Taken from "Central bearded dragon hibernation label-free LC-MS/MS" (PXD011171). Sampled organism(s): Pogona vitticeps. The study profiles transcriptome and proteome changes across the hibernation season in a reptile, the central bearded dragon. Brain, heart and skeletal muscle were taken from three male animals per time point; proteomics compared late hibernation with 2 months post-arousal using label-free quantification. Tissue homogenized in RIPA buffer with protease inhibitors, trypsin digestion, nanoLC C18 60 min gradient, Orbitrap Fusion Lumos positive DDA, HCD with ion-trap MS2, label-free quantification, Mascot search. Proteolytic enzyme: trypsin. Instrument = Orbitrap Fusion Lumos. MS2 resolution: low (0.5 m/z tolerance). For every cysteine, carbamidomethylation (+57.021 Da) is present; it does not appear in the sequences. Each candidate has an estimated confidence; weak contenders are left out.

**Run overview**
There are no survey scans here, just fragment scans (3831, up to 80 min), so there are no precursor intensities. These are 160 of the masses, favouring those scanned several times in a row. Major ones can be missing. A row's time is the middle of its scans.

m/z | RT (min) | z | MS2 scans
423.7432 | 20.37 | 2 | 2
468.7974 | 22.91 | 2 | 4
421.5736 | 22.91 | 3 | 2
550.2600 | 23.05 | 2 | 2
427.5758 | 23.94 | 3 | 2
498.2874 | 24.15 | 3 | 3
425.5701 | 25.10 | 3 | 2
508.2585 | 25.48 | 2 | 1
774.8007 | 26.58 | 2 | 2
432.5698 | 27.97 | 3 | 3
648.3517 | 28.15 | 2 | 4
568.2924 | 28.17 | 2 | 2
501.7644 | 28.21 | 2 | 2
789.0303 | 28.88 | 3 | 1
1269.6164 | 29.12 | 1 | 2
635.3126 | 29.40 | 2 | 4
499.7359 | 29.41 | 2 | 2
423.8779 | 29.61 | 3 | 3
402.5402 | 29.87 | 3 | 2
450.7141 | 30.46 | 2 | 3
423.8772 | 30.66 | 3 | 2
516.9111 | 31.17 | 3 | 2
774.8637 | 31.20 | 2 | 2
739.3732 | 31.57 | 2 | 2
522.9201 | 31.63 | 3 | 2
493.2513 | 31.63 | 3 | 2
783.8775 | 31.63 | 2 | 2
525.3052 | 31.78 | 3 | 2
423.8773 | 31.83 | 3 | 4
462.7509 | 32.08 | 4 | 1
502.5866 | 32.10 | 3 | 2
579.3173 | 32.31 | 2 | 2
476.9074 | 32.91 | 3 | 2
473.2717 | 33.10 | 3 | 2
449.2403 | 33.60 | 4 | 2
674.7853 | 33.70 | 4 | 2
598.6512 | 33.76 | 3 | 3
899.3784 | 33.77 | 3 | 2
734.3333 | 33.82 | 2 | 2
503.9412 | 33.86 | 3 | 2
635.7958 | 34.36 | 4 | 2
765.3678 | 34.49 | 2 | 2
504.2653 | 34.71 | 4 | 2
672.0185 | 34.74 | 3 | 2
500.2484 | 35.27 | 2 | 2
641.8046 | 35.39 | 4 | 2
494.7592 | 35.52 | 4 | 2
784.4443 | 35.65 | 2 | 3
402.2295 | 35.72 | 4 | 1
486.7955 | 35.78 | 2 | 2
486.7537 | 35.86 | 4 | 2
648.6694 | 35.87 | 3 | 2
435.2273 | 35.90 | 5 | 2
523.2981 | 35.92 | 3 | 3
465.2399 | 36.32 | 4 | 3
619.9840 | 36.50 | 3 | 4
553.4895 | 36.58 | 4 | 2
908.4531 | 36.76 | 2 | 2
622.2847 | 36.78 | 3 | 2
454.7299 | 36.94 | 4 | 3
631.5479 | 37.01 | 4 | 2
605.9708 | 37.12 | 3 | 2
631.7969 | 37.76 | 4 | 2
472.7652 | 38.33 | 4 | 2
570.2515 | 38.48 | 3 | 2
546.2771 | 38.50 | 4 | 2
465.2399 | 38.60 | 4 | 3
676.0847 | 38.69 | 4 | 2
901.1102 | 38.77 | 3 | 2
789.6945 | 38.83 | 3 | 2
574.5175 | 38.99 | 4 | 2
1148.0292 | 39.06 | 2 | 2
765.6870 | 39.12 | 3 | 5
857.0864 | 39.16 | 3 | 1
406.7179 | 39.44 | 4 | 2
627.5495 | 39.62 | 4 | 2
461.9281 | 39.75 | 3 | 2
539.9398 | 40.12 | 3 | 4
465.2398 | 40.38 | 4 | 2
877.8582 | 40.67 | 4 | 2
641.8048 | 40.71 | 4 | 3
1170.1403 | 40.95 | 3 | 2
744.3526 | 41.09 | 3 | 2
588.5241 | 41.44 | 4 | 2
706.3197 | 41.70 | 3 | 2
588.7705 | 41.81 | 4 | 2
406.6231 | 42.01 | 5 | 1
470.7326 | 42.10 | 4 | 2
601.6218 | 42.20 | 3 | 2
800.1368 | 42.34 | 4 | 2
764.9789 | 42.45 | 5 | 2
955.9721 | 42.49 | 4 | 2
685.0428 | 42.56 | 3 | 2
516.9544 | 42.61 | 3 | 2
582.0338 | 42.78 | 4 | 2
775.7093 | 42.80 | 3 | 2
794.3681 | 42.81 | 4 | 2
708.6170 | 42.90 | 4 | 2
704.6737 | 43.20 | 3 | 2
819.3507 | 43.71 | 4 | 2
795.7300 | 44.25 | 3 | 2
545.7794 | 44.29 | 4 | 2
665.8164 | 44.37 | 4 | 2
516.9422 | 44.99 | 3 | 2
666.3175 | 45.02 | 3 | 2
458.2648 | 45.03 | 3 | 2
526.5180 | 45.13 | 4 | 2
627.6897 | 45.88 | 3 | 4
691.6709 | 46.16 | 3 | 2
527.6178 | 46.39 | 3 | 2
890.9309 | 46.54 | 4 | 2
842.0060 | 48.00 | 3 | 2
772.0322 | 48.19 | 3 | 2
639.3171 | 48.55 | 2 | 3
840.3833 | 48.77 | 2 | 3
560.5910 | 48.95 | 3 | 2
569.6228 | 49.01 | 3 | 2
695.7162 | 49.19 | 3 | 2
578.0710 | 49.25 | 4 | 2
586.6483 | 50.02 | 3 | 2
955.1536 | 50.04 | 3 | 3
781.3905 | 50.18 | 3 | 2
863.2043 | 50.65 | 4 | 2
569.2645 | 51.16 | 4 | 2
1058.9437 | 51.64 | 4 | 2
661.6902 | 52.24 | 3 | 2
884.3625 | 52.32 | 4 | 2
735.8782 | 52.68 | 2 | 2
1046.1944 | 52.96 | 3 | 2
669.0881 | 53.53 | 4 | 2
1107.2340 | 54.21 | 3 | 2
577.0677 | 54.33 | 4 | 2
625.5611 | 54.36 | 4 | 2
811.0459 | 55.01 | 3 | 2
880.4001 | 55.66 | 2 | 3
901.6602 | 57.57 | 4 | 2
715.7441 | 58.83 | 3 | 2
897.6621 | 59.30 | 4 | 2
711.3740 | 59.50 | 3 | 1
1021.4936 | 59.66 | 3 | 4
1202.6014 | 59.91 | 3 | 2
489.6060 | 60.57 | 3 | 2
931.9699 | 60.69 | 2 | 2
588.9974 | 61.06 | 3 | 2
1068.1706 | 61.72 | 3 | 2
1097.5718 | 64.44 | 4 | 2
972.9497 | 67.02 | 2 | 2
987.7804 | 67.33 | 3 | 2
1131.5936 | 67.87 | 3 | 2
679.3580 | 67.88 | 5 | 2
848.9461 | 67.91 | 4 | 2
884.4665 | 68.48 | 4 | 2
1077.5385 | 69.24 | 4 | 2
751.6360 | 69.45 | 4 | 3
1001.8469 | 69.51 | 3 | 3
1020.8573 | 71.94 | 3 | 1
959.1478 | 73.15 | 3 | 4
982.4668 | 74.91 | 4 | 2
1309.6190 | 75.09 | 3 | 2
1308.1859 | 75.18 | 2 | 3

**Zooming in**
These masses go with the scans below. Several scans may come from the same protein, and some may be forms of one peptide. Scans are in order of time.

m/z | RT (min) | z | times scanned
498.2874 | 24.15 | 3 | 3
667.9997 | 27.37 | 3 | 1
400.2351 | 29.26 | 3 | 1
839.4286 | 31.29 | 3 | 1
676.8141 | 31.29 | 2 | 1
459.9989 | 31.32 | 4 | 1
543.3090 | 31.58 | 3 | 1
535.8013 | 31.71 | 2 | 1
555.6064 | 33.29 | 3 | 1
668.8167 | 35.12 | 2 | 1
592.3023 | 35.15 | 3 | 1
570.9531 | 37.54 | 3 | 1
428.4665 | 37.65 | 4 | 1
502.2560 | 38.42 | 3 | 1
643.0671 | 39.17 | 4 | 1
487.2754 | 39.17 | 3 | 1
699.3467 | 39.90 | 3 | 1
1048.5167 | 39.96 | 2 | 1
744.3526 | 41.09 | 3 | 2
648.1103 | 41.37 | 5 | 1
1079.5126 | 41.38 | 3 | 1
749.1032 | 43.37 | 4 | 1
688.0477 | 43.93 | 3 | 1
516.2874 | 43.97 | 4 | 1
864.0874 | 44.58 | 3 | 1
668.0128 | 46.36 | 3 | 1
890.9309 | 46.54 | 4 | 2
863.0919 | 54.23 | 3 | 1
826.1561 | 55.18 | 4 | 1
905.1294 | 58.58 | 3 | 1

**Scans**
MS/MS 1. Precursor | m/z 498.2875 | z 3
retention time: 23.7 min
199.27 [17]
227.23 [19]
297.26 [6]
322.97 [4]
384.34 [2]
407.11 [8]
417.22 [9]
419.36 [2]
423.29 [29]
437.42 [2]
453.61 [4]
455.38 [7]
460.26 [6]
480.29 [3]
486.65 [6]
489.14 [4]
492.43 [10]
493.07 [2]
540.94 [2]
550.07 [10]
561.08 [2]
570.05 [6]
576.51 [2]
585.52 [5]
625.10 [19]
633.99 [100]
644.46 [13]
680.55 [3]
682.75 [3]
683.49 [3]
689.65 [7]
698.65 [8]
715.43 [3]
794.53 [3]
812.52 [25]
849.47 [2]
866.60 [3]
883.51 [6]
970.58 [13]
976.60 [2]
What it could be: not identified

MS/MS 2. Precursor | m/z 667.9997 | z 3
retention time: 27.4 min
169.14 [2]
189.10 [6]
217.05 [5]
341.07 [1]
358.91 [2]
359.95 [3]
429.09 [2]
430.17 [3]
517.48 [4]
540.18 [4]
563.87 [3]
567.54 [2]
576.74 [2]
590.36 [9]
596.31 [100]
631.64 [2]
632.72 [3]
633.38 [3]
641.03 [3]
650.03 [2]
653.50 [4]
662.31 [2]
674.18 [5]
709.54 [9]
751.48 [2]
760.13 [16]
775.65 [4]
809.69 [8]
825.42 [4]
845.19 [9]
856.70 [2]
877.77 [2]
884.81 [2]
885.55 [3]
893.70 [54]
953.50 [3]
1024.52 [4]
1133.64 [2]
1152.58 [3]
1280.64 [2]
What it could be:
- SEPAVTHQKAQGDQHVNR, confident
From: Sorbin and SH3 domain-containing protein 2 isoform X3 (SORBS2, A0ABM5GIN2)
Annotation: 596.31 = y16^3, 893.70 = y16^2, 760.13 = y13^2, 590.36 = y16-18^3 or y16-17^3, 845.19 = y15^2, 709.54 = y12^2, 809.69 = y14^2, 189.10 = a2, 217.05 = b2, 540.18 = y14^3, 825.42 = y7, 1024.52 = y9, 653.50 = y5, 1152.58 = y10, 641.03 = y11^2, 953.50 = y8, 563.87 = y15^3, 1280.64 = y11

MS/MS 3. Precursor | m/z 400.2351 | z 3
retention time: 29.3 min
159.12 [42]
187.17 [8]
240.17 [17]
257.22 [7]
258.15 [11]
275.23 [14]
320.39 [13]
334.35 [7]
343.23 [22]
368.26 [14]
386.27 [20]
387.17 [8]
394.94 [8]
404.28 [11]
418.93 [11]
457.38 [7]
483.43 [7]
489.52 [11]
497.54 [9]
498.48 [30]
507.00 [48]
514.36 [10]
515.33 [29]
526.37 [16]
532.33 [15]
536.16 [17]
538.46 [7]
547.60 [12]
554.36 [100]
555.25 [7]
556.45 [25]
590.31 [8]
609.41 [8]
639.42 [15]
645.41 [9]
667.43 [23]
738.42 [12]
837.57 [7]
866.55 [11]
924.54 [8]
What it could be:
- SVRPNLQEKK, confident
From: Sorbin and SH3 domain-containing protein 2 isoform X3 (SORBS2, A0ABM5GIN2)
Annotation: 554.36 = b5, 507.00 = y8^2, 159.12 = a2, 515.33 = y4-17, 556.45 = y9^2, 667.43 = b6, 343.23 = b3, 386.27 = y3-18, 532.33 = y4, 275.23 = y2, 404.28 = y3, 514.36 = y4-18, 645.41 = y5, 924.54 = b8, 187.17 = b2, 257.22 = y2-18, 555.25 = b5+i, 334.35 = b6^2

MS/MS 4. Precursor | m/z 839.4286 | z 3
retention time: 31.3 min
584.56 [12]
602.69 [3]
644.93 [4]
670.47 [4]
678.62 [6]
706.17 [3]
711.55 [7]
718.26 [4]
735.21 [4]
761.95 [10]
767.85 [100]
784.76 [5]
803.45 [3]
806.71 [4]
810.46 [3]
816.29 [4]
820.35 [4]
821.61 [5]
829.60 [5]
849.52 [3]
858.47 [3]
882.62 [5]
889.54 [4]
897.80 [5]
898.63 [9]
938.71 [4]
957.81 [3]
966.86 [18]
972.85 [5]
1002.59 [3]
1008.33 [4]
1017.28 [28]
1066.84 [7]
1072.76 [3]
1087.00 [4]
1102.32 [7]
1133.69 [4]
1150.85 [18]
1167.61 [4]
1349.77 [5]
Compared with scan 2, the neutral mass is about 514.29 Da heavier. Shifted by that mass, divided by the ion's charge: scan 2's y5 to 1167.61 (y10 here), y12^2 to 966.86 (y17^2 here), y13^2 to 1017.28 (y18^2 here), y14^2 to 1066.84 (y19^2 here), y15^2 to 1102.32 (y20^2 here).
What it could be:
- SEPAVTHQKAQGDQHVNRTSLGR, probable
From: Sorbin and SH3 domain-containing protein 2 isoform X3 (SORBS2, A0ABM5GIN2)
Annotation: 767.85 = y21^3, 1017.28 = y18^2, 1150.85 = y21^2, 966.86 = y17^2, 584.56 = y10^2, 1066.84 = y19^2, 1102.32 = y20^2, 1349.77 = b13, 670.47 = y12^2, 1167.61 = y10, 803.45 = y7

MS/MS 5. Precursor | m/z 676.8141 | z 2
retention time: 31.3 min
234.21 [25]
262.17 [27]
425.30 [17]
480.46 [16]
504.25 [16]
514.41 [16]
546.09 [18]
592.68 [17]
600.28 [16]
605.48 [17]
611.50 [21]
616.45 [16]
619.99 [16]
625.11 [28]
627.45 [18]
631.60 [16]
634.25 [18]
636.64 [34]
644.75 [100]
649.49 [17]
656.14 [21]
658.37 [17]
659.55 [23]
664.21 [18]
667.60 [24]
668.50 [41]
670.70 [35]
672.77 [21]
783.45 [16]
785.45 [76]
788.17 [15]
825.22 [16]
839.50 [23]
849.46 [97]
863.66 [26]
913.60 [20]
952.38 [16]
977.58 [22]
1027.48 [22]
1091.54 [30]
What it could be:
- NFNQPM[+15.9949]CKAAR, confident
From: Succinyl-CoA:3-ketoacid-coenzyme A transferase (OXCT1, A0A6J0SSC6)
Annotation: 849.46 = y7, 1091.54 = y9, 262.17 = b2, 234.21 = a2, 977.58 = y8, 425.30 = y7^2, 605.48 = y5, 504.25 = b4, 619.99 = y10^2

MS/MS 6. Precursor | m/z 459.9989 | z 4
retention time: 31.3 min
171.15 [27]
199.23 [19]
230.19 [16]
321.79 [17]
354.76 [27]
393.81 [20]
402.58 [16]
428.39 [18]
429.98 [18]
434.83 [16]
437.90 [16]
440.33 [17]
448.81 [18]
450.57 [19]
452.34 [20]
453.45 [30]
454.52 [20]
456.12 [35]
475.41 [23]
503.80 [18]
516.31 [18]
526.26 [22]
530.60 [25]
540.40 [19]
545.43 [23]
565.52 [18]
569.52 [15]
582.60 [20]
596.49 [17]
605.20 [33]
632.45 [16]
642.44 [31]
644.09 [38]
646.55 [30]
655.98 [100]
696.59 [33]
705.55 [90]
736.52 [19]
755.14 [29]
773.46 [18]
What it could be:
- TKVVVTMEHSAKGNAHK, probable
From: Succinyl-CoA:3-ketoacid-coenzyme A transferase (OXCT1, A0A6J0SSC6)
Annotation: 655.98 = y12^2, 705.55 = y13^2, 696.59 = y13-18^2, 605.20 = y11^2, 755.14 = y14^2, 475.41 = y9^2, 526.26 = y5, 428.39 = b4, 503.80 = y14^3, 230.19 = b2

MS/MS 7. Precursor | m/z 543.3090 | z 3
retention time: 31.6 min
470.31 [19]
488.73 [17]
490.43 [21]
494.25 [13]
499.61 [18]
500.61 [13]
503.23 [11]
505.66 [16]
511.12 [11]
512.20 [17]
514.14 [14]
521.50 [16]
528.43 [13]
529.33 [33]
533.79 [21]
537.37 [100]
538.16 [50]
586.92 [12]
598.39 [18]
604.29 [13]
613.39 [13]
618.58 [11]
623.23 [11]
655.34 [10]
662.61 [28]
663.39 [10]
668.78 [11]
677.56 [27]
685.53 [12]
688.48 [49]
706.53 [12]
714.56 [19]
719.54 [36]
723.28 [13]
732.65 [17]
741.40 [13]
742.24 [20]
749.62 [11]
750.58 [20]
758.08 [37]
What it could be:
- LSLRKPEDAQSKQK, confident
From: Succinyl-CoA:3-ketoacid-coenzyme A transferase (OXCT1, A0A6J0SSC6)
Annotation: 537.37 = precursor-18^3, 758.08 = y13^2, 490.43 = y4, 470.31 = b4 or b8^2, 714.56 = y12^2, 598.39 = b5, 741.40 = b13^2, 613.39 = b11^2

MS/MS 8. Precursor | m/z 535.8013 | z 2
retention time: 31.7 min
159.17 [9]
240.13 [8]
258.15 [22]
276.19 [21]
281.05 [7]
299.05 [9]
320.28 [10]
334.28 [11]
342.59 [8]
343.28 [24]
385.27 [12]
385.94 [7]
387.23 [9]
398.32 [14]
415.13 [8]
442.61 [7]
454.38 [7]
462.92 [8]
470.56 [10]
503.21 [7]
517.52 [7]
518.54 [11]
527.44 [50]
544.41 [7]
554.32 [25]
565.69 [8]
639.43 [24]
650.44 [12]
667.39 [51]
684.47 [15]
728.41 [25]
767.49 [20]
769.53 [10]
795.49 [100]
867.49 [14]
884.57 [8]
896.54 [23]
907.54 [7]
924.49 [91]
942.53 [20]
Compared with scan 3, the neutral mass is about 128.10 Da lighter. Shared peaks include that scan's b3, b5, b6, b6^2 and b8. Moved by the same mass: that scan's y3 to 276.19 (y2 here).
What it could be:
- SVRPNLQEK, confident
From: Sorbin and SH3 domain-containing protein 2 isoform X3 (SORBS2, A0ABM5GIN2)
Annotation: 795.49 = b7, 924.49 = b8, 667.39 = b6, 728.41 = y6, 554.32 = b5, 343.28 = b3, 639.43 = a6, 896.54 = a8, 258.15 = y2-18, 276.19 = y2, 767.49 = a7, 867.49 = y7-17, 398.32 = b7^2, 650.44 = b6-17, 334.28 = b6^2, 159.17 = a2, 387.23 = y3-17, 462.92 = b8^2, 884.57 = y7, 907.54 = b8-17

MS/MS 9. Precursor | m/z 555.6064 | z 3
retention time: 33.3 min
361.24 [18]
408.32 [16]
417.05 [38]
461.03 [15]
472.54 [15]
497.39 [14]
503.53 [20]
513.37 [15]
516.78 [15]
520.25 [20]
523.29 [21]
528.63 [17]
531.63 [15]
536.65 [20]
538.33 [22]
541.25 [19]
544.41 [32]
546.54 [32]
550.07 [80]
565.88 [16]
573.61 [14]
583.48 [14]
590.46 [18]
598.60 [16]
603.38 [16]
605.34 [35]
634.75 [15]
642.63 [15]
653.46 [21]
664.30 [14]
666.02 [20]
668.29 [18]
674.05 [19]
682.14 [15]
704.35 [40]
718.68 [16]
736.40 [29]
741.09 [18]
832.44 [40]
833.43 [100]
What it could be:
- TARNFNQPMCKAAR, probable
From: Succinyl-CoA:3-ketoacid-coenzyme A transferase (OXCT1, A0A6J0SSC6)
Annotation: 833.43 = y7, 704.35 = b6, 832.44 = b7, 417.05 = b7^2 or y7^2, 605.34 = y5, 736.40 = y6, 538.33 = y9^2, 666.02 = b11-18^2

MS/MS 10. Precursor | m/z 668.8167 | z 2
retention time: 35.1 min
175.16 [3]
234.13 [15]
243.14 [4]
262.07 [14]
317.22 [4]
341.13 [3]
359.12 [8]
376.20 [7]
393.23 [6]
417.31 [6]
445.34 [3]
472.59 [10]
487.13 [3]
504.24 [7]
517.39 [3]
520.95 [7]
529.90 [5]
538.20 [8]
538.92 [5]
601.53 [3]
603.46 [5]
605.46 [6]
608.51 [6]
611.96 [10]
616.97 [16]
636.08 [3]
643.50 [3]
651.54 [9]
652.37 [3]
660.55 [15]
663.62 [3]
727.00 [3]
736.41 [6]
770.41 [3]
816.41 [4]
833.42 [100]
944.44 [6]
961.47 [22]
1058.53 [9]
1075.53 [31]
Relative to scan 5, the neutral mass is about 15.99 Da lighter. The peaks in common include scan 5's b2, b4 and y5. Shifted by that mass, divided by the ion's charge: that scan's y7 to 833.42, y7^2 to 417.31, y8 to 961.47, y9 to 1075.53, y10^2 to 611.96.
What it could be:
- NFNQPMCKAAR, confident
From: Succinyl-CoA:3-ketoacid-coenzyme A transferase (OXCT1, A0A6J0SSC6)
Annotation: 833.42 = y7, 1075.53 = y9, 961.47 = y8, 234.13 = a2, 262.07 = b2, 611.96 = y10^2, 1058.53 = y9-17, 359.12 = b3-17, 504.24 = b4, 376.20 = b3, 417.31 = y7^2, 605.46 = y5, 736.41 = y6, 944.44 = y8-17, 317.22 = y3, 816.41 = y7-17, 487.13 = b4-17, 175.16 = y1, 445.34 = y4

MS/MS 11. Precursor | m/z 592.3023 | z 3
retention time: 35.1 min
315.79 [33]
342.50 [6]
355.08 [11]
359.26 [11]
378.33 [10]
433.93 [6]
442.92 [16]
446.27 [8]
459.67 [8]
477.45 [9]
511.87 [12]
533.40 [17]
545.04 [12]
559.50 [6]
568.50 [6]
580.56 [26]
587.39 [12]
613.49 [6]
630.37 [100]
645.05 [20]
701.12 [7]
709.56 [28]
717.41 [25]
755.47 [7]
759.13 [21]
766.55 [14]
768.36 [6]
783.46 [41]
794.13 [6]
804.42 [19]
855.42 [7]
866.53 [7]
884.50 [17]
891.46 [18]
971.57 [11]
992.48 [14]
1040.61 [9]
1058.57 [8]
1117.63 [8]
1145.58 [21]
What it could be:
- STLREPVTSSSPSSPSR, confident
From: Sorbin and SH3 domain-containing protein 2 isoform X3 (SORBS2, A0ABM5GIN2)
Annotation: 630.37 = y6, 783.46 = b7, 315.79 = y6^2, 717.41 = y7, 1145.58 = b11, 804.42 = y8, 891.46 = y9, 884.50 = b8, 533.40 = y5, 442.92 = b8^2, 766.55 = b7-17, 992.48 = y10, 587.39 = b5, 971.57 = b9, 359.26 = y3, 477.45 = b9-18^2, 1040.61 = b10-18, 446.27 = y4, 1058.57 = b10, 866.53 = b8-18, 755.47 = a7, 794.13 = y15^2, 433.93 = b8-18^2

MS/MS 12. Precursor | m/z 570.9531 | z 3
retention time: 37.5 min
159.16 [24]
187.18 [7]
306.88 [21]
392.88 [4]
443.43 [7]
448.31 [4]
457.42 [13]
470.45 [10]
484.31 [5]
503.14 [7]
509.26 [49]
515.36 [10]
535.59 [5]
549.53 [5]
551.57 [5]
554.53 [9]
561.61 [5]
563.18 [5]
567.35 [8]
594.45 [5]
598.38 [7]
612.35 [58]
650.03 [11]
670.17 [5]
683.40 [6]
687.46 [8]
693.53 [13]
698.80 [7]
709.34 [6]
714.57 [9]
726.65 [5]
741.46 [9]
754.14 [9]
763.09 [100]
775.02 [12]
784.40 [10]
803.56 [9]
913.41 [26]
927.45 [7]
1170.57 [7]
What it could be:
- SVPEKNEWEPPDRK, confident
From: Sorbin and SH3 domain-containing protein 2 isoform X3 (SORBS2, A0ABM5GIN2)
Annotation: 763.09 = y12^2, 612.35 = y5, 509.26 = y12^3, 306.88 = y5^2, 650.03 = y10^2, 784.40 = b7, 515.36 = y4, 714.57 = y11^2, 754.14 = y12-18^2, 741.46 = y6, 803.56 = y13-18^2, 187.18 = b2, 927.45 = y7, 1170.57 = y9, 594.45 = y5-18, 392.88 = b7^2

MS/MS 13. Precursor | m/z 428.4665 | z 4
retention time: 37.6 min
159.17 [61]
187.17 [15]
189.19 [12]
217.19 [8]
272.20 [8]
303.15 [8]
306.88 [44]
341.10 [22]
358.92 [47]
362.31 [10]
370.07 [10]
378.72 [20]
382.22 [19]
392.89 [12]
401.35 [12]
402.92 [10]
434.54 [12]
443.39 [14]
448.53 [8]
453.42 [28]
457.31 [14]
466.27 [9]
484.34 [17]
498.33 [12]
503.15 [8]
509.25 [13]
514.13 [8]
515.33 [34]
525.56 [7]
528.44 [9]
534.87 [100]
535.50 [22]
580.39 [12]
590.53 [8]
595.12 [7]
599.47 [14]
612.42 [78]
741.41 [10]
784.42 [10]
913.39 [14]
Same neutral mass as scan 12, in a different charge state and at about the same time. The peaks in common include that scan's b2, b7, b7^2, y4, y5, y5^2, y6 and y12^3.
What it could be:
- SVPEKNEWEPPDRK, confident
From: Sorbin and SH3 domain-containing protein 2 isoform X3 (SORBS2, A0ABM5GIN2)
Annotation: 612.42 = y5, 159.17 = W immonium, 306.88 = y5^2, 515.33 = y4, 187.17 = b2, 509.25 = y12^3, 401.35 = y3-17, 392.89 = b7^2, 498.33 = y4-17, 741.41 = y6, 784.42 = b7, 303.15 = y2

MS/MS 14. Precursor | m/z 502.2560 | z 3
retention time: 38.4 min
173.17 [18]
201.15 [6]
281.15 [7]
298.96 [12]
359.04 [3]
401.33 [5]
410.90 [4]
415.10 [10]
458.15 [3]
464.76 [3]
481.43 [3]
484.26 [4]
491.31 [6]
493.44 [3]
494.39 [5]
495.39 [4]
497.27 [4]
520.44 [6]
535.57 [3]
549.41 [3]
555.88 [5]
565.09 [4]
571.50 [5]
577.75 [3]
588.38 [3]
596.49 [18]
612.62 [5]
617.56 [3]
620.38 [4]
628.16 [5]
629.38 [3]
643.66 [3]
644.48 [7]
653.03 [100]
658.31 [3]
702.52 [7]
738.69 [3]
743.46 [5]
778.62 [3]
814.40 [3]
What it could be:
- TVLSREQAEGMGAR, confident
From: Pirin isoform X1 (PIR, A0ABM5FYJ0)
Annotation: 653.03 = y12^2, 596.49 = y11^2, 173.17 = a2, 702.52 = y13^2, 491.31 = y5, 201.15 = b2, 401.33 = b4, 620.38 = y6, 814.40 = b7

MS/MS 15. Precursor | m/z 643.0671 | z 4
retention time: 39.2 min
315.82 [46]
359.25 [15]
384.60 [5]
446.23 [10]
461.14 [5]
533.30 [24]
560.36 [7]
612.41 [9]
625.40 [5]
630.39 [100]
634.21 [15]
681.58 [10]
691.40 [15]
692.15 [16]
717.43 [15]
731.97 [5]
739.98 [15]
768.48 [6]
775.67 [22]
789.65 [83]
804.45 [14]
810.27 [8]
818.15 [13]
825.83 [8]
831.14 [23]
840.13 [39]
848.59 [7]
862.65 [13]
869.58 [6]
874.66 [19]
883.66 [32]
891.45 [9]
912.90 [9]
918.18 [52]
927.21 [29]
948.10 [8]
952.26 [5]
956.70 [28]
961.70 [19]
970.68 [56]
Against scan 11, this peptide measures about 794.35 Da heavier. Recurring here: scan 11's y3, y5, y6, y6^2, y7, y8 and y9. Shifted by that mass, divided by the ion's charge: scan 11's b8^2 to 840.13 (b15^2 here).
What it could be:
- TDTRGTYSTLREPVTSSSPSSPSR, probable
From: Sorbin and SH3 domain-containing protein 2 isoform X3 (SORBS2, A0ABM5GIN2)
Annotation: 630.39 = y6, 789.65 = b14^2, 970.68 = b18^2, 918.18 = b17-18^2, 315.82 = y6^2, 840.13 = b15^2, 883.66 = b16^2, 927.21 = b17^2, 533.30 = y5, 831.14 = b15-18^2, 961.70 = b18-18^2, 874.66 = b16-18^2, 359.25 = y3, 717.43 = y7, 739.98 = b13^2, 691.40 = b12^2, 804.45 = y8, 446.23 = y4 or y9^2, 612.41 = y6-18 or b17-18^3, 891.45 = y9, 560.36 = b15^3

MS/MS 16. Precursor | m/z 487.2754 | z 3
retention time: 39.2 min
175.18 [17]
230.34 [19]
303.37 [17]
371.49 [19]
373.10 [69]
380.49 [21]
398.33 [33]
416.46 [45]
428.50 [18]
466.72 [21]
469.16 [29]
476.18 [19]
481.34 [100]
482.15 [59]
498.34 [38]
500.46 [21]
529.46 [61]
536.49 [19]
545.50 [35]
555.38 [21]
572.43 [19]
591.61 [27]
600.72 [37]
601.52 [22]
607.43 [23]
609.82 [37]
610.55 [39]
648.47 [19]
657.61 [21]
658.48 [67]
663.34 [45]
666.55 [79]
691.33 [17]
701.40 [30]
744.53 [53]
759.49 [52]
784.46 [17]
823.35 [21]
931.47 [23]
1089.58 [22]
What it could be:
- KLESNETELLKR, confident
From: Caveolae-associated protein 1 (CAVIN1, A0A6J0T2P2)
Annotation: 481.34 = precursor-18^3, 666.55 = y11^2, 658.48 = y5, 529.46 = y4, 759.49 = y6, 416.46 = y3, 609.82 = y10^2, 545.50 = y9^2, 398.33 = y3-18, 701.40 = b6, 931.47 = b8, 1089.58 = y9, 555.38 = b5-17, 380.49 = y6^2, 657.61 = y11-18^2, 536.49 = y9-18^2, 572.43 = b5, 175.18 = y1, 303.37 = y2, 784.46 = b7-18

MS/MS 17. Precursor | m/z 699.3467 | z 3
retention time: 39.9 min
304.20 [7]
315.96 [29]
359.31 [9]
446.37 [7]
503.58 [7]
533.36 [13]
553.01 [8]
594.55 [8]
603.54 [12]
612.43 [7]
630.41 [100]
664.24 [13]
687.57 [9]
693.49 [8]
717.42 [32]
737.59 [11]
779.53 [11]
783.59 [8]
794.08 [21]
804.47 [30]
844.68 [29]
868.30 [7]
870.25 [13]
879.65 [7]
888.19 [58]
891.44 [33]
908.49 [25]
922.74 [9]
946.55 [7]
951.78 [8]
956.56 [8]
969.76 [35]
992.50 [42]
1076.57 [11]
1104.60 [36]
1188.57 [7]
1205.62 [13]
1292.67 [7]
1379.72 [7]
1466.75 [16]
Compared with scan 11, this peptide measures about 321.13 Da heavier. Recurring here: that scan's y5, y6, y6^2, y7, y8, y9, y10 and y15^2. Moved by the same mass, divided by the ion's charge: that scan's b5 to 908.49 (b8 here), b7 to 1104.60 (b10 here), b8 to 1205.62 (b11 here), b8^2 to 603.54 (b11^2 here), b9 to 1292.67 (b12 here).
What it could be:
- GTYSTLREPVTSSSPSSPSR, confident
From: Sorbin and SH3 domain-containing protein 2 isoform X3 (SORBS2, A0ABM5GIN2)
Annotation: 630.41 = y6, 888.19 = y17^2, 992.50 = y10, 1104.60 = b10, 969.76 = y18^2, 891.44 = y9, 717.42 = y7, 804.47 = y8, 315.96 = y6^2, 844.68 = y16^2, 908.49 = b8, 794.08 = y15^2, 1466.75 = b14, 533.36 = y5, 1205.62 = b11, 603.54 = b11^2, 737.59 = y14^2, 779.53 = b7, 359.31 = y3, 693.49 = precursor-18^3, 594.55 = b11-18^2 or y12^2, 553.01 = b10^2, 612.43 = y6-18, 304.20 = b3-18, 1292.67 = b12, 1379.72 = b13, 1188.57 = y12, 503.58 = b9^2

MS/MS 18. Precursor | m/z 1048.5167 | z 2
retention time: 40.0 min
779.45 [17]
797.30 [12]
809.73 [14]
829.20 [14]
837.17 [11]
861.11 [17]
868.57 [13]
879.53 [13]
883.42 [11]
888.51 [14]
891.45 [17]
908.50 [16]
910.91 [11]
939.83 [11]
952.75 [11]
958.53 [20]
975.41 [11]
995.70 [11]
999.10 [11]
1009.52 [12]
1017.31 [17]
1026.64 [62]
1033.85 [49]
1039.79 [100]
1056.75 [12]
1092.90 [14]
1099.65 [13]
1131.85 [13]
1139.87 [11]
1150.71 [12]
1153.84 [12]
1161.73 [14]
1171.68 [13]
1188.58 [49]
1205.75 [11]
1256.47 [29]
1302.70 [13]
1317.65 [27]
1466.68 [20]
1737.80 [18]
Same neutral mass as scan 17, at another charge and at about the same time. Shared peaks include scan 17's b7, b8, b11, b14 and y12.
What it could be:
- GTYSTLREPVTSSSPSSPSR, probable
From: Sorbin and SH3 domain-containing protein 2 isoform X3 (SORBS2, A0ABM5GIN2)
Annotation: 1039.79 = precursor-18^2, 1188.58 = y12, 1317.65 = y13, 1466.68 = b14, 1737.80 = b17, 779.45 = b7, 891.45 = y9 or b8-17, 908.50 = b8, 975.41 = y10-17, 1205.75 = b11

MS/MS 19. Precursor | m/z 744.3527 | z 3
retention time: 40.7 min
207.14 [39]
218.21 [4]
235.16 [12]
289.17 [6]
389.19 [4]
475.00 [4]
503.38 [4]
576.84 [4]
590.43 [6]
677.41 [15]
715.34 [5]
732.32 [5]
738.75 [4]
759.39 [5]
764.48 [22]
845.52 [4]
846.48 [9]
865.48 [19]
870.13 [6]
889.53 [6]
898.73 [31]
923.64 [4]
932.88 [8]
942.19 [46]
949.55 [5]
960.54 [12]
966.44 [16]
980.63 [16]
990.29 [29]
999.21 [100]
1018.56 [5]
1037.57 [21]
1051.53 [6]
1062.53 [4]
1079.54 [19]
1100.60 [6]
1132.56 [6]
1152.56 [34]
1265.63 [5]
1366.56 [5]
What it could be:
- SFNSGSRETLN[+0.9840]GDTSSSTLAAK, confident
From: Sorbin and SH3 domain-containing protein 2 isoform X3 (SORBS2, A0ABM5GIN2)
Annotation: 999.21 = y20^2, 942.19 = y19^2, 207.14 = a2, 1152.56 = y12, 898.73 = y18^2, 990.29 = y20-18^2, 764.48 = y8, 1037.57 = y11, 865.48 = y9, 1079.54 = b10, 980.63 = y10, 966.44 = b9, 677.41 = y7, 235.16 = b2, 1051.53 = a10, 870.13 = y17^2, 889.53 = y18-18^2, 289.17 = y3, 590.43 = y6, 1265.63 = y13, 715.34 = y21^3, 1062.53 = b10-17, 503.38 = y5, 576.84 = y12^2, 218.21 = y2

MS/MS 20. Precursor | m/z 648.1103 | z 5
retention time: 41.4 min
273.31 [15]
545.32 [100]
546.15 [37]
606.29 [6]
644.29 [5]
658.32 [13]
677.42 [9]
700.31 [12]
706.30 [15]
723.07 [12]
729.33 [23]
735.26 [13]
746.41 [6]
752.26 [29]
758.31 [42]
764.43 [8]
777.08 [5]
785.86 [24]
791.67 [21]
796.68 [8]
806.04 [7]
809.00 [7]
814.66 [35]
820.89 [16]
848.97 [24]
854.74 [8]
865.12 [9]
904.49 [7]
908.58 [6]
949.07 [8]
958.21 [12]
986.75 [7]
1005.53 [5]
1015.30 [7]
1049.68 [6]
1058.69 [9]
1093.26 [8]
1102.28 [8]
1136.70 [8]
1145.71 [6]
What it could be:
- SRTIESTETYSQHAHSVGGSSSTSTIPICR, confident
From: Sorbin and SH3 domain-containing protein 2 isoform X3 (SORBS2, A0ABM5GIN2)
Annotation: 545.32 = y4, 758.31 = b7-17 or b22-18^3, 546.15 = y4+i, 814.66 = y16-18^2, 706.30 = b20^3, 273.31 = y4^2, 658.32 = y5, 735.26 = b21^3, 958.21 = b17^2, 1058.69 = b20^2, 865.12 = b15^2, 677.42 = b19^3, 1136.70 = b22-18^2, 796.68 = b14^2, 949.07 = b17-18^2, 1102.28 = b21^2, 986.75 = b18^2, 904.49 = b8, 1015.30 = b19^2, 1145.71 = b22^2, 908.58 = b16^2, 1049.68 = b20-18^2, 1005.53 = b9

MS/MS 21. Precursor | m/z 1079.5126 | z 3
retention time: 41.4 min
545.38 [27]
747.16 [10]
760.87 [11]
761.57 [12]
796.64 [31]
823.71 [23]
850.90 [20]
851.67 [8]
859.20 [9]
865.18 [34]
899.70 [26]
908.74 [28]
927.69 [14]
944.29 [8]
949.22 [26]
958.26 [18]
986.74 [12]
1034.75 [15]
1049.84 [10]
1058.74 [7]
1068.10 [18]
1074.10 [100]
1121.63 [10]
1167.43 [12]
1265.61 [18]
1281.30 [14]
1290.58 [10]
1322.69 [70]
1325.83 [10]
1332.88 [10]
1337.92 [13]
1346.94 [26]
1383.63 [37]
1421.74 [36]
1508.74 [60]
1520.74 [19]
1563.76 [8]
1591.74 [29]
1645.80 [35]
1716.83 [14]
Same neutral mass as scan 20, at another charge and at about the same time. Shared peaks include that scan's b14^2, b15^2, b16^2, b17^2, b18^2, b20^2 and y4.
What it could be:
- SRTIESTETYSQHAHSVGGSSSTSTIPICR, probable
From: Sorbin and SH3 domain-containing protein 2 isoform X3 (SORBS2, A0ABM5GIN2)
Annotation: 1322.69 = y13, 1508.74 = y15, 1383.63 = b12, 1421.74 = y14, 1645.80 = y16, 865.18 = b15^2, 796.64 = b14^2, 1591.74 = b14, 908.74 = b16^2, 545.38 = y4, 1346.94 = b26^2, 823.71 = y16^2, 1520.74 = b13, 958.26 = b17^2, 1265.61 = y12, 1281.30 = b25-18^2, 1716.83 = y17, 927.69 = y18^2, 986.74 = b18^2, 1167.43 = y22^2, 760.87 = b13^2, 1325.83 = y25^2, 1121.63 = y10, 1290.58 = b25^2, 859.20 = y17^2, 1563.76 = a14, 1058.74 = b20^2

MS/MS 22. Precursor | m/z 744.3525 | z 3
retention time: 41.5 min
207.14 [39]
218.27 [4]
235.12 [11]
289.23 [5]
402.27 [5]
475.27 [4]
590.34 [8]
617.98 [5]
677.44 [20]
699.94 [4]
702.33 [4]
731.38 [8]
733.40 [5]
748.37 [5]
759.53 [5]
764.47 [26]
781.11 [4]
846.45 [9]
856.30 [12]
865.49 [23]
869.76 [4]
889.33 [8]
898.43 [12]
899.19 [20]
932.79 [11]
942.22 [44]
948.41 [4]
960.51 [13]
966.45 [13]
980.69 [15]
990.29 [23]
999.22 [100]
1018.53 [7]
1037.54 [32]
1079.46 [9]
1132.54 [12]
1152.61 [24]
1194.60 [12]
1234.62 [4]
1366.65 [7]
Same precursor as scan 19. Recurring here: scan 19's y8, y9, y10, y11, y12, y18^2, y19^2 and y20^2.
What it could be:
- SFNSGSRETLN[+0.9840]GDTSSSTLAAK, confident
From: Sorbin and SH3 domain-containing protein 2 isoform X3 (SORBS2, A0ABM5GIN2)
Annotation: 999.22 = y20^2, 942.22 = y19^2, 207.14 = a2, 1037.54 = y11, 764.47 = y8, 1152.61 = y12, 990.29 = y20-18^2, 865.49 = y9, 677.44 = y7, 980.69 = y10, 966.45 = b9, 1194.60 = b11, 898.43 = y18^2, 856.30 = b17-18^2 or b17-17^2, 235.12 = b2, 1079.46 = b10, 590.34 = y6, 289.23 = y3, 402.27 = y4, 748.37 = y15^2, 948.41 = b9-18, 475.27 = b5-18, 218.27 = y2, 1234.62 = b12-17

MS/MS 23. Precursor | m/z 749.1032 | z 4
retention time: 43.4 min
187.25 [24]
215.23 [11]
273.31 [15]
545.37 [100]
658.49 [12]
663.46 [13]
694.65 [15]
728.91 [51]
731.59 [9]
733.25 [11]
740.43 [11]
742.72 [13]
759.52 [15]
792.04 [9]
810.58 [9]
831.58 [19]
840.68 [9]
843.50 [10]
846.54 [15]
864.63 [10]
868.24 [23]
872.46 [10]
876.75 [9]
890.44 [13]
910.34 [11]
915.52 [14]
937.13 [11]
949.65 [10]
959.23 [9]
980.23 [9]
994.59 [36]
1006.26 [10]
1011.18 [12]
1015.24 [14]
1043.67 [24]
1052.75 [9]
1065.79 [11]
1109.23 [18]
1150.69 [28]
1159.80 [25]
Relative to scan 20, this peptide measures about 243.13 Da lighter. Shared peaks include that scan's y4, y4^2 and y5. Shifted by that mass, divided by the ion's charge: scan 20's b20^2 to 937.13 (b18^2 here).
What it could be:
- TIESTETYSQHAHSVGGSSSTSTIPICR, probable
From: Sorbin and SH3 domain-containing protein 2 isoform X3 (SORBS2, A0ABM5GIN2)
Annotation: 545.37 = y4, 994.59 = b9-18, 1159.80 = b23-18^2, 187.25 = a2, 1109.23 = b22-18^2, 759.52 = y6, 273.31 = y4^2, 846.54 = y7, 1015.24 = b20-18^2, 658.49 = y5, 1065.79 = b21-18^2, 215.23 = b2, 937.13 = b18^2

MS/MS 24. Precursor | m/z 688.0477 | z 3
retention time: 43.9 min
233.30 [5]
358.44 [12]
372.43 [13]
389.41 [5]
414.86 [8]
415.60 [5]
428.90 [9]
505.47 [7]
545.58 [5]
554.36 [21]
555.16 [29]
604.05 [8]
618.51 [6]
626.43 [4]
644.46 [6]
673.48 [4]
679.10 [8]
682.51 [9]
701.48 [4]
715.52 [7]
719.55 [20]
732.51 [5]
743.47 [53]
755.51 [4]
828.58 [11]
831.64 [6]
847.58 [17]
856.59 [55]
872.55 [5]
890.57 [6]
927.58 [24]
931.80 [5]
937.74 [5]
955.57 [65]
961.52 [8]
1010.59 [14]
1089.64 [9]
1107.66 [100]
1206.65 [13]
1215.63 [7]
What it could be:
- TSGARGNVIVPYKTIEGTAK, confident
From: Sodium/calcium exchanger 1 isoform X1 (SLC8A1, A0A6J0TS78)
Annotation: 1107.66 = y10, 955.57 = b10, 856.59 = b9, 743.47 = b8, 927.58 = a10, 554.36 = y10^2, 719.55 = y7, 847.58 = y8, 1010.59 = y9, 1206.65 = y11, 372.43 = b8^2, 828.58 = a9, 682.51 = precursor-18^3, 1089.64 = y10-18, 428.90 = b9^2, 604.05 = y11^2, 715.52 = a8, 1215.63 = b12, 505.47 = y5, 618.51 = y6, 644.46 = b7, 545.58 = y10-18^2, 872.55 = b17^2, 626.43 = b7-18

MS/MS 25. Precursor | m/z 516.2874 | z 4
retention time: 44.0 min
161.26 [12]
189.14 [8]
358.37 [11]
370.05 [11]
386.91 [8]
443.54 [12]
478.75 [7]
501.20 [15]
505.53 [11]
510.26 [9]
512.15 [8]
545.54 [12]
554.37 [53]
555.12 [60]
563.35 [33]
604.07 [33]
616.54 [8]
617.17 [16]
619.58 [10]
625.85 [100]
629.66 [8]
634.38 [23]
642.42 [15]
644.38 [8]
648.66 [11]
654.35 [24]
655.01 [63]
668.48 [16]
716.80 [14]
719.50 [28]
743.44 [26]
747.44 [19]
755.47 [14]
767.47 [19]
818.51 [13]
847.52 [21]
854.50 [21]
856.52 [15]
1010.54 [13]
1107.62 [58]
Same neutral mass as scan 24, at another charge and at about the same time. The peaks in common include scan 24's b8, b9, y7, y8, y9, y10, y10^2 and y11^2.
What it could be:
- TSGARGNVIVPYKTIEGTAK, confident
From: Sodium/calcium exchanger 1 isoform X1 (SLC8A1, A0A6J0TS78)
Annotation: 625.85 = y18^3, 1107.62 = y10, 554.37 = y10^2, 563.35 = b16^3, 604.07 = y11^2, 719.50 = y7, 743.44 = b8, 847.52 = y8, 856.52 = b9, 1010.54 = y9, 545.54 = y10-18^2, 370.05 = y10^3, 644.38 = b7, 189.14 = b2, 478.75 = b10^2

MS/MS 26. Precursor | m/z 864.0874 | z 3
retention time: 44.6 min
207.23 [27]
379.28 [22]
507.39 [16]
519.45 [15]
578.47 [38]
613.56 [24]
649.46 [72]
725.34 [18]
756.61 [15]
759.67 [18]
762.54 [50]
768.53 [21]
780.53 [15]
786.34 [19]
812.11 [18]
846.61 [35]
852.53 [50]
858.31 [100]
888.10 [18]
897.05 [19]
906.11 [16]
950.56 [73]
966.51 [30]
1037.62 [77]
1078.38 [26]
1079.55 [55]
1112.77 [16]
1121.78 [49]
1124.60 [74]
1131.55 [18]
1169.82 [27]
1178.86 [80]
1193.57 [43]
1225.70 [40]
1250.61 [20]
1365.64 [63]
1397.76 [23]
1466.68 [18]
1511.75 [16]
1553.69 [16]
Against scan 19, the neutral mass is about 359.20 Da heavier. Shared peaks include scan 19's b9 and b10. Shifted by that mass, divided by the ion's charge: that scan's y12 to 1511.75 (y15 here), y12^2 to 756.61 (y15^2 here), y18^2 to 1078.38 (y21^2 here), y19^2 to 1121.78 (y22^2 here), y20^2 to 1178.86 (y23^2 here).
What it could be:
- SFNSGSRETLNGDTSSSTLAAKGFR, confident
From: Sorbin and SH3 domain-containing protein 2 isoform X3 (SORBS2, A0ABM5GIN2)
Annotation: 858.31 = precursor-18^3, 1178.86 = y23^2, 1037.62 = y10, 1124.60 = y11, 950.56 = y9, 649.46 = y6, 1365.64 = b13, 1079.55 = b10, 762.54 = y7, 1121.78 = y22^2, 1193.57 = b11, 1225.70 = y12, 578.47 = y5, 966.51 = b9, 207.23 = a2, 1169.82 = y23-18^2, 1078.38 = y21^2, 613.56 = y12^2, 1397.76 = y14, 379.28 = y3, 768.53 = b15-18^2, 1250.61 = b12, 786.34 = y23^3, 812.11 = b16-18^2, 1466.68 = b14, 507.39 = y4, 1553.69 = b15, 906.11 = b18-18^2, 1112.77 = y22-18^2, 1511.75 = y15, 519.45 = y10^2, 756.61 = y15^2

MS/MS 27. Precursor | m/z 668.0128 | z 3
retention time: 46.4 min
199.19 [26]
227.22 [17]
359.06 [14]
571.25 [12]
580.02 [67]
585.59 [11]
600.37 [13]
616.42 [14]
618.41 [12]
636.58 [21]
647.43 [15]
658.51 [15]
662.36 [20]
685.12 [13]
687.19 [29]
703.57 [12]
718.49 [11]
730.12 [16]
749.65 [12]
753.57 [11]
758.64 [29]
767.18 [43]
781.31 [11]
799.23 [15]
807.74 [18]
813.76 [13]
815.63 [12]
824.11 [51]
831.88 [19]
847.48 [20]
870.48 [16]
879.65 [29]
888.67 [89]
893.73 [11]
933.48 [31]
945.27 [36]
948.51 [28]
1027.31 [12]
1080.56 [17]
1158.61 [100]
What it could be:
- ILENCTLPITGKNCVNR, confident
From: Succinyl-CoA:3-ketoacid-coenzyme A transferase (OXCT1, A0A6J0SSC6)
Annotation: 1158.61 = y10, 888.67 = y15^2, 580.02 = y10^2, 824.11 = y14^2, 767.18 = y13^2, 945.27 = y16^2, 879.65 = y15-18^2, 687.19 = y12^2, 948.51 = y8, 199.19 = a2, 636.58 = y11^2, 662.36 = y5, 847.48 = y7, 227.22 = b2

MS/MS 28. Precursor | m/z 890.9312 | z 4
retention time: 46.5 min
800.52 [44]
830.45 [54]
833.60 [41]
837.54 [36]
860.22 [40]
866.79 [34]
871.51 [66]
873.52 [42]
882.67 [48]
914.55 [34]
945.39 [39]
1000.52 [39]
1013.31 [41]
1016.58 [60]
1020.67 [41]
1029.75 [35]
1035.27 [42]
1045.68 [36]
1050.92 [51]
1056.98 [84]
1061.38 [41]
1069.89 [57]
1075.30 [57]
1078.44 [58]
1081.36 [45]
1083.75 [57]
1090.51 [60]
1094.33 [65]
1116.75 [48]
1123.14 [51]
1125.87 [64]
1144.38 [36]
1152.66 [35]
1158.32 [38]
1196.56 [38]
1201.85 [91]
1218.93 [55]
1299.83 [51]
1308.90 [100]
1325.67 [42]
What it could be:
- VLVHPPHDGEDEPELVQKETPPTAPPSSSSSAEP, probable
From: ATP-dependent Clp protease proteolytic subunit (CLPP, A0A6J0U856)
Annotation: 1308.90 = b24^2, 1125.87 = b20^2, 1016.58 = y11, 1075.30 = b19^2, 882.67 = b16^2, 1325.67 = b12, 945.39 = y10, 1196.56 = b11

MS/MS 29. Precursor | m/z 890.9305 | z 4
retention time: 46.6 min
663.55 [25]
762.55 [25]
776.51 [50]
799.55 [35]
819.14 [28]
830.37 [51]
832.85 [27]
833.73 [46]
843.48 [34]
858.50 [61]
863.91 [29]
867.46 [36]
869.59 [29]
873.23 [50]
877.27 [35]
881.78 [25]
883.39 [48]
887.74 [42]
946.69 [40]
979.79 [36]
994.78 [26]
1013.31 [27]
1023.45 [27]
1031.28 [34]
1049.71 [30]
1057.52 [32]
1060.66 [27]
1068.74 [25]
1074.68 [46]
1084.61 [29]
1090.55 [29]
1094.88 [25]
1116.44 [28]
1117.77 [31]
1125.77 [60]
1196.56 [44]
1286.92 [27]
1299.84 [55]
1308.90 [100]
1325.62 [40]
The same precursor as scan 28 and at about the same time. Recurring here: scan 28's b11, b12, b20^2 and b24^2.
What it could be:
- VLVHPPHDGEDEPELVQKETPPTAPPSSSSSAEP, probable
From: ATP-dependent Clp protease proteolytic subunit (CLPP, A0A6J0U856)
Annotation: 1308.90 = b24^2, 1125.77 = b20^2, 776.51 = b14^2, 1196.56 = b11, 1325.62 = b12, 946.69 = b17^2, 832.85 = b15^2, 663.55 = b12^2, 762.55 = b7-18

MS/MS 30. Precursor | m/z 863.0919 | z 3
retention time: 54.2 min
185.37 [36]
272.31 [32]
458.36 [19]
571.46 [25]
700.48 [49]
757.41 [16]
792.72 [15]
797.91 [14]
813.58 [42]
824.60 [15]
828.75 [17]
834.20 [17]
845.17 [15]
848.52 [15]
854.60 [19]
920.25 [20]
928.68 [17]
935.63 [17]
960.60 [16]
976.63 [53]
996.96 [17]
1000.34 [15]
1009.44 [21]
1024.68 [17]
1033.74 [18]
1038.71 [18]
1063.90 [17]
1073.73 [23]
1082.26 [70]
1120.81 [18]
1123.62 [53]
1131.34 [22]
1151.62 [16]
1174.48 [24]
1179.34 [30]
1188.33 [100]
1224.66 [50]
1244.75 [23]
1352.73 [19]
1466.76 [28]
What it could be:
- VIDDEEYEKNKTFYIEIGEPR, confident
From: Sodium/calcium exchanger 1 isoform X1 (SLC8A1, A0A6J0TS78)
Annotation: 1188.33 = y19^2, 1123.62 = y9, 976.63 = y8, 1224.66 = y10, 700.48 = y6, 813.58 = y7, 185.37 = a2, 272.31 = y2, 1179.34 = y19-18^2, 1466.76 = y12, 571.46 = y5, 1244.75 = y20^2, 1009.44 = b16^2, 1352.73 = y11, 458.36 = y4, 792.72 = y19^3

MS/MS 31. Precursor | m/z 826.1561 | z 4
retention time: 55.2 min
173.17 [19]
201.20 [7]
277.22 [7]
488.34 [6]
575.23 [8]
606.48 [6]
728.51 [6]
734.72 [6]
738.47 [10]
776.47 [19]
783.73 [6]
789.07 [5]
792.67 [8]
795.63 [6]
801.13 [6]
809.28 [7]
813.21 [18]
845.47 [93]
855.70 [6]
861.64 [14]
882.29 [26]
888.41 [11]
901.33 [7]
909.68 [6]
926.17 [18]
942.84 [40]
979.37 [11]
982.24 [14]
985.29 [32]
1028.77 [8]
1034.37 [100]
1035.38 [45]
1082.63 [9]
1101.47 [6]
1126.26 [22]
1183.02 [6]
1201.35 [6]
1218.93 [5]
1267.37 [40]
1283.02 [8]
What it could be:
- SIFEYEPGKSSILEHERPTSLYYSPTDR, confident
From: Sorbin and SH3 domain-containing protein 2 isoform X3 (SORBS2, A0ABM5GIN2)
Annotation: 1034.37 = b9-17 or y26^3, 845.47 = y22^3, 1267.37 = y22^2, 942.84 = y24^3, 882.29 = y23-18^3, 1126.26 = y19^2, 173.17 = a2, 813.21 = y21^3, 926.17 = y15^2, 982.24 = y16^2, 861.64 = y14^2, 888.41 = y23^3, 738.47 = y6, 1082.63 = y18^2, 1283.02 = b22^2, 575.23 = y5, 201.20 = b2, 901.33 = y7, 855.70 = b22^3, 1201.35 = b21^2, 734.72 = b19^3, 1101.47 = y9, 488.34 = y4, 1218.93 = y21^2

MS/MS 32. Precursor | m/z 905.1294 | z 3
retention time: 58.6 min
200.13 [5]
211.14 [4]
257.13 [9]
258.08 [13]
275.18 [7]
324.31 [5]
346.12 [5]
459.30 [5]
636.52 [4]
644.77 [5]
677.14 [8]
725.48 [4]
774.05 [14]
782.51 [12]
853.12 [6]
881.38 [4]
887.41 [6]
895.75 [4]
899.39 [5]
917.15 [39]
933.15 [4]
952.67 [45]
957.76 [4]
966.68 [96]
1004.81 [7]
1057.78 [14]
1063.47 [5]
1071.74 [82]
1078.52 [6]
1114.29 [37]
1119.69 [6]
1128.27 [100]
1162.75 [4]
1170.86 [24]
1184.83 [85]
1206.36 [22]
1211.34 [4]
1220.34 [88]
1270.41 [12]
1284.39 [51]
What it could be:
- TGERTNPMPSGRFDSAQVPLILAQQ, probable
From: Alpha-sarcoglycan (SGCA, A0A6J0TQE4)
Annotation: 1128.27 = b21^2, 966.68 = b18^2, 1220.34 = b23^2, 1184.83 = b22^2, 1071.74 = b20^2, 1284.39 = b24^2, 917.15 = b17^2, 774.05 = b14^2, 258.08 = y2-17, 782.51 = y7, 257.13 = y2-18, 677.14 = b19^3, 275.18 = y2, 887.41 = b8, 853.12 = b16^2, 459.30 = y4, 346.12 = y3, 899.39 = precursor-18^3, 1211.34 = b23-18^2

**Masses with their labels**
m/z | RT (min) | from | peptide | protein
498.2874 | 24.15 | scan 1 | unassigned | -
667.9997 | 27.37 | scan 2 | SEPAVTHQKAQGDQHVNR | SORBS2
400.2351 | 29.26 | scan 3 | SVRPNLQEKK | SORBS2
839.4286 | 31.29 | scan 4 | SEPAVTHQKAQGDQHVNRTSLGR | SORBS2
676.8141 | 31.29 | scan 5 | NFNQPM[+15.9949]CKAAR | OXCT1
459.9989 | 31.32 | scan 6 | TKVVVTMEHSAKGNAHK | OXCT1
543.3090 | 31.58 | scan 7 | LSLRKPEDAQSKQK | OXCT1
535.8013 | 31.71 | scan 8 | SVRPNLQEK | SORBS2
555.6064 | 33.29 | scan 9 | TARNFNQPMCKAAR | OXCT1
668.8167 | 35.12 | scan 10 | NFNQPMCKAAR | OXCT1
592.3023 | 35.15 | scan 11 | STLREPVTSSSPSSPSR | SORBS2
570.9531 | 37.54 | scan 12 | SVPEKNEWEPPDRK | SORBS2
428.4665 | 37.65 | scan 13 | SVPEKNEWEPPDRK | SORBS2
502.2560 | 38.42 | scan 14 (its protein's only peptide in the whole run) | TVLSREQAEGMGAR | PIR (rests on one peptide)
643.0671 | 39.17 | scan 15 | TDTRGTYSTLREPVTSSSPSSPSR | SORBS2
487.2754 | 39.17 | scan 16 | KLESNETELLKR | CAVIN1
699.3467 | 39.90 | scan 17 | GTYSTLREPVTSSSPSSPSR | SORBS2
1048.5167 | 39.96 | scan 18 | GTYSTLREPVTSSSPSSPSR | SORBS2
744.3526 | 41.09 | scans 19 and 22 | SFNSGSRETLN[+0.9840]GDTSSSTLAAK | SORBS2
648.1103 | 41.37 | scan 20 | SRTIESTETYSQHAHSVGGSSSTSTIPICR | SORBS2
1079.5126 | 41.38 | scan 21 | SRTIESTETYSQHAHSVGGSSSTSTIPICR | SORBS2
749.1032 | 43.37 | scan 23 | TIESTETYSQHAHSVGGSSSTSTIPICR | SORBS2
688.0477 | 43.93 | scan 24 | TSGARGNVIVPYKTIEGTAK | SLC8A1
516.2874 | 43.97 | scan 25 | TSGARGNVIVPYKTIEGTAK | SLC8A1
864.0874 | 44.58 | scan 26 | SFNSGSRETLNGDTSSSTLAAKGFR | SORBS2
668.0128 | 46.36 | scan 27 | ILENCTLPITGKNCVNR | OXCT1
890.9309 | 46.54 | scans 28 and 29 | VLVHPPHDGEDEPELVQKETPPTAPPSSSSSAEP | CLPP
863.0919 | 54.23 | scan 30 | VIDDEEYEKNKTFYIEIGEPR | SLC8A1
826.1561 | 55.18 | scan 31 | SIFEYEPGKSSILEHERPTSLYYSPTDR | SORBS2
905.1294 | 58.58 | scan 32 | TGERTNPMPSGRFDSAQVPLILAQQ | SGCA

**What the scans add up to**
- Scans 2, 3, 4, 8, 11, 12, 13, 15, 17, 18, 19, 20, 21, 22, 23, 26 and 31: 13 peptides of Sorbin and SH3 domain-containing protein 2 isoform X3 (SORBS2, A0ABM5GIN2). These scans cover residues 47-81, 130-159, 285-298, 310-337 and 358-404 of its 1501 residues.
- Scans 5, 6, 7, 9, 10 and 27: 5 peptides of Succinyl-CoA:3-ketoacid-coenzyme A transferase (OXCT1, A0A6J0SSC6). These scans cover residues 238-251, 294-307 and 447-480 of its 532 residues.
- Scans 24, 25 and 30: 2 peptides of Sodium/calcium exchanger 1 isoform X1 (SLC8A1, A0A6J0TS78). These scans cover residues 559-578 and 606-626 of its 969 residues.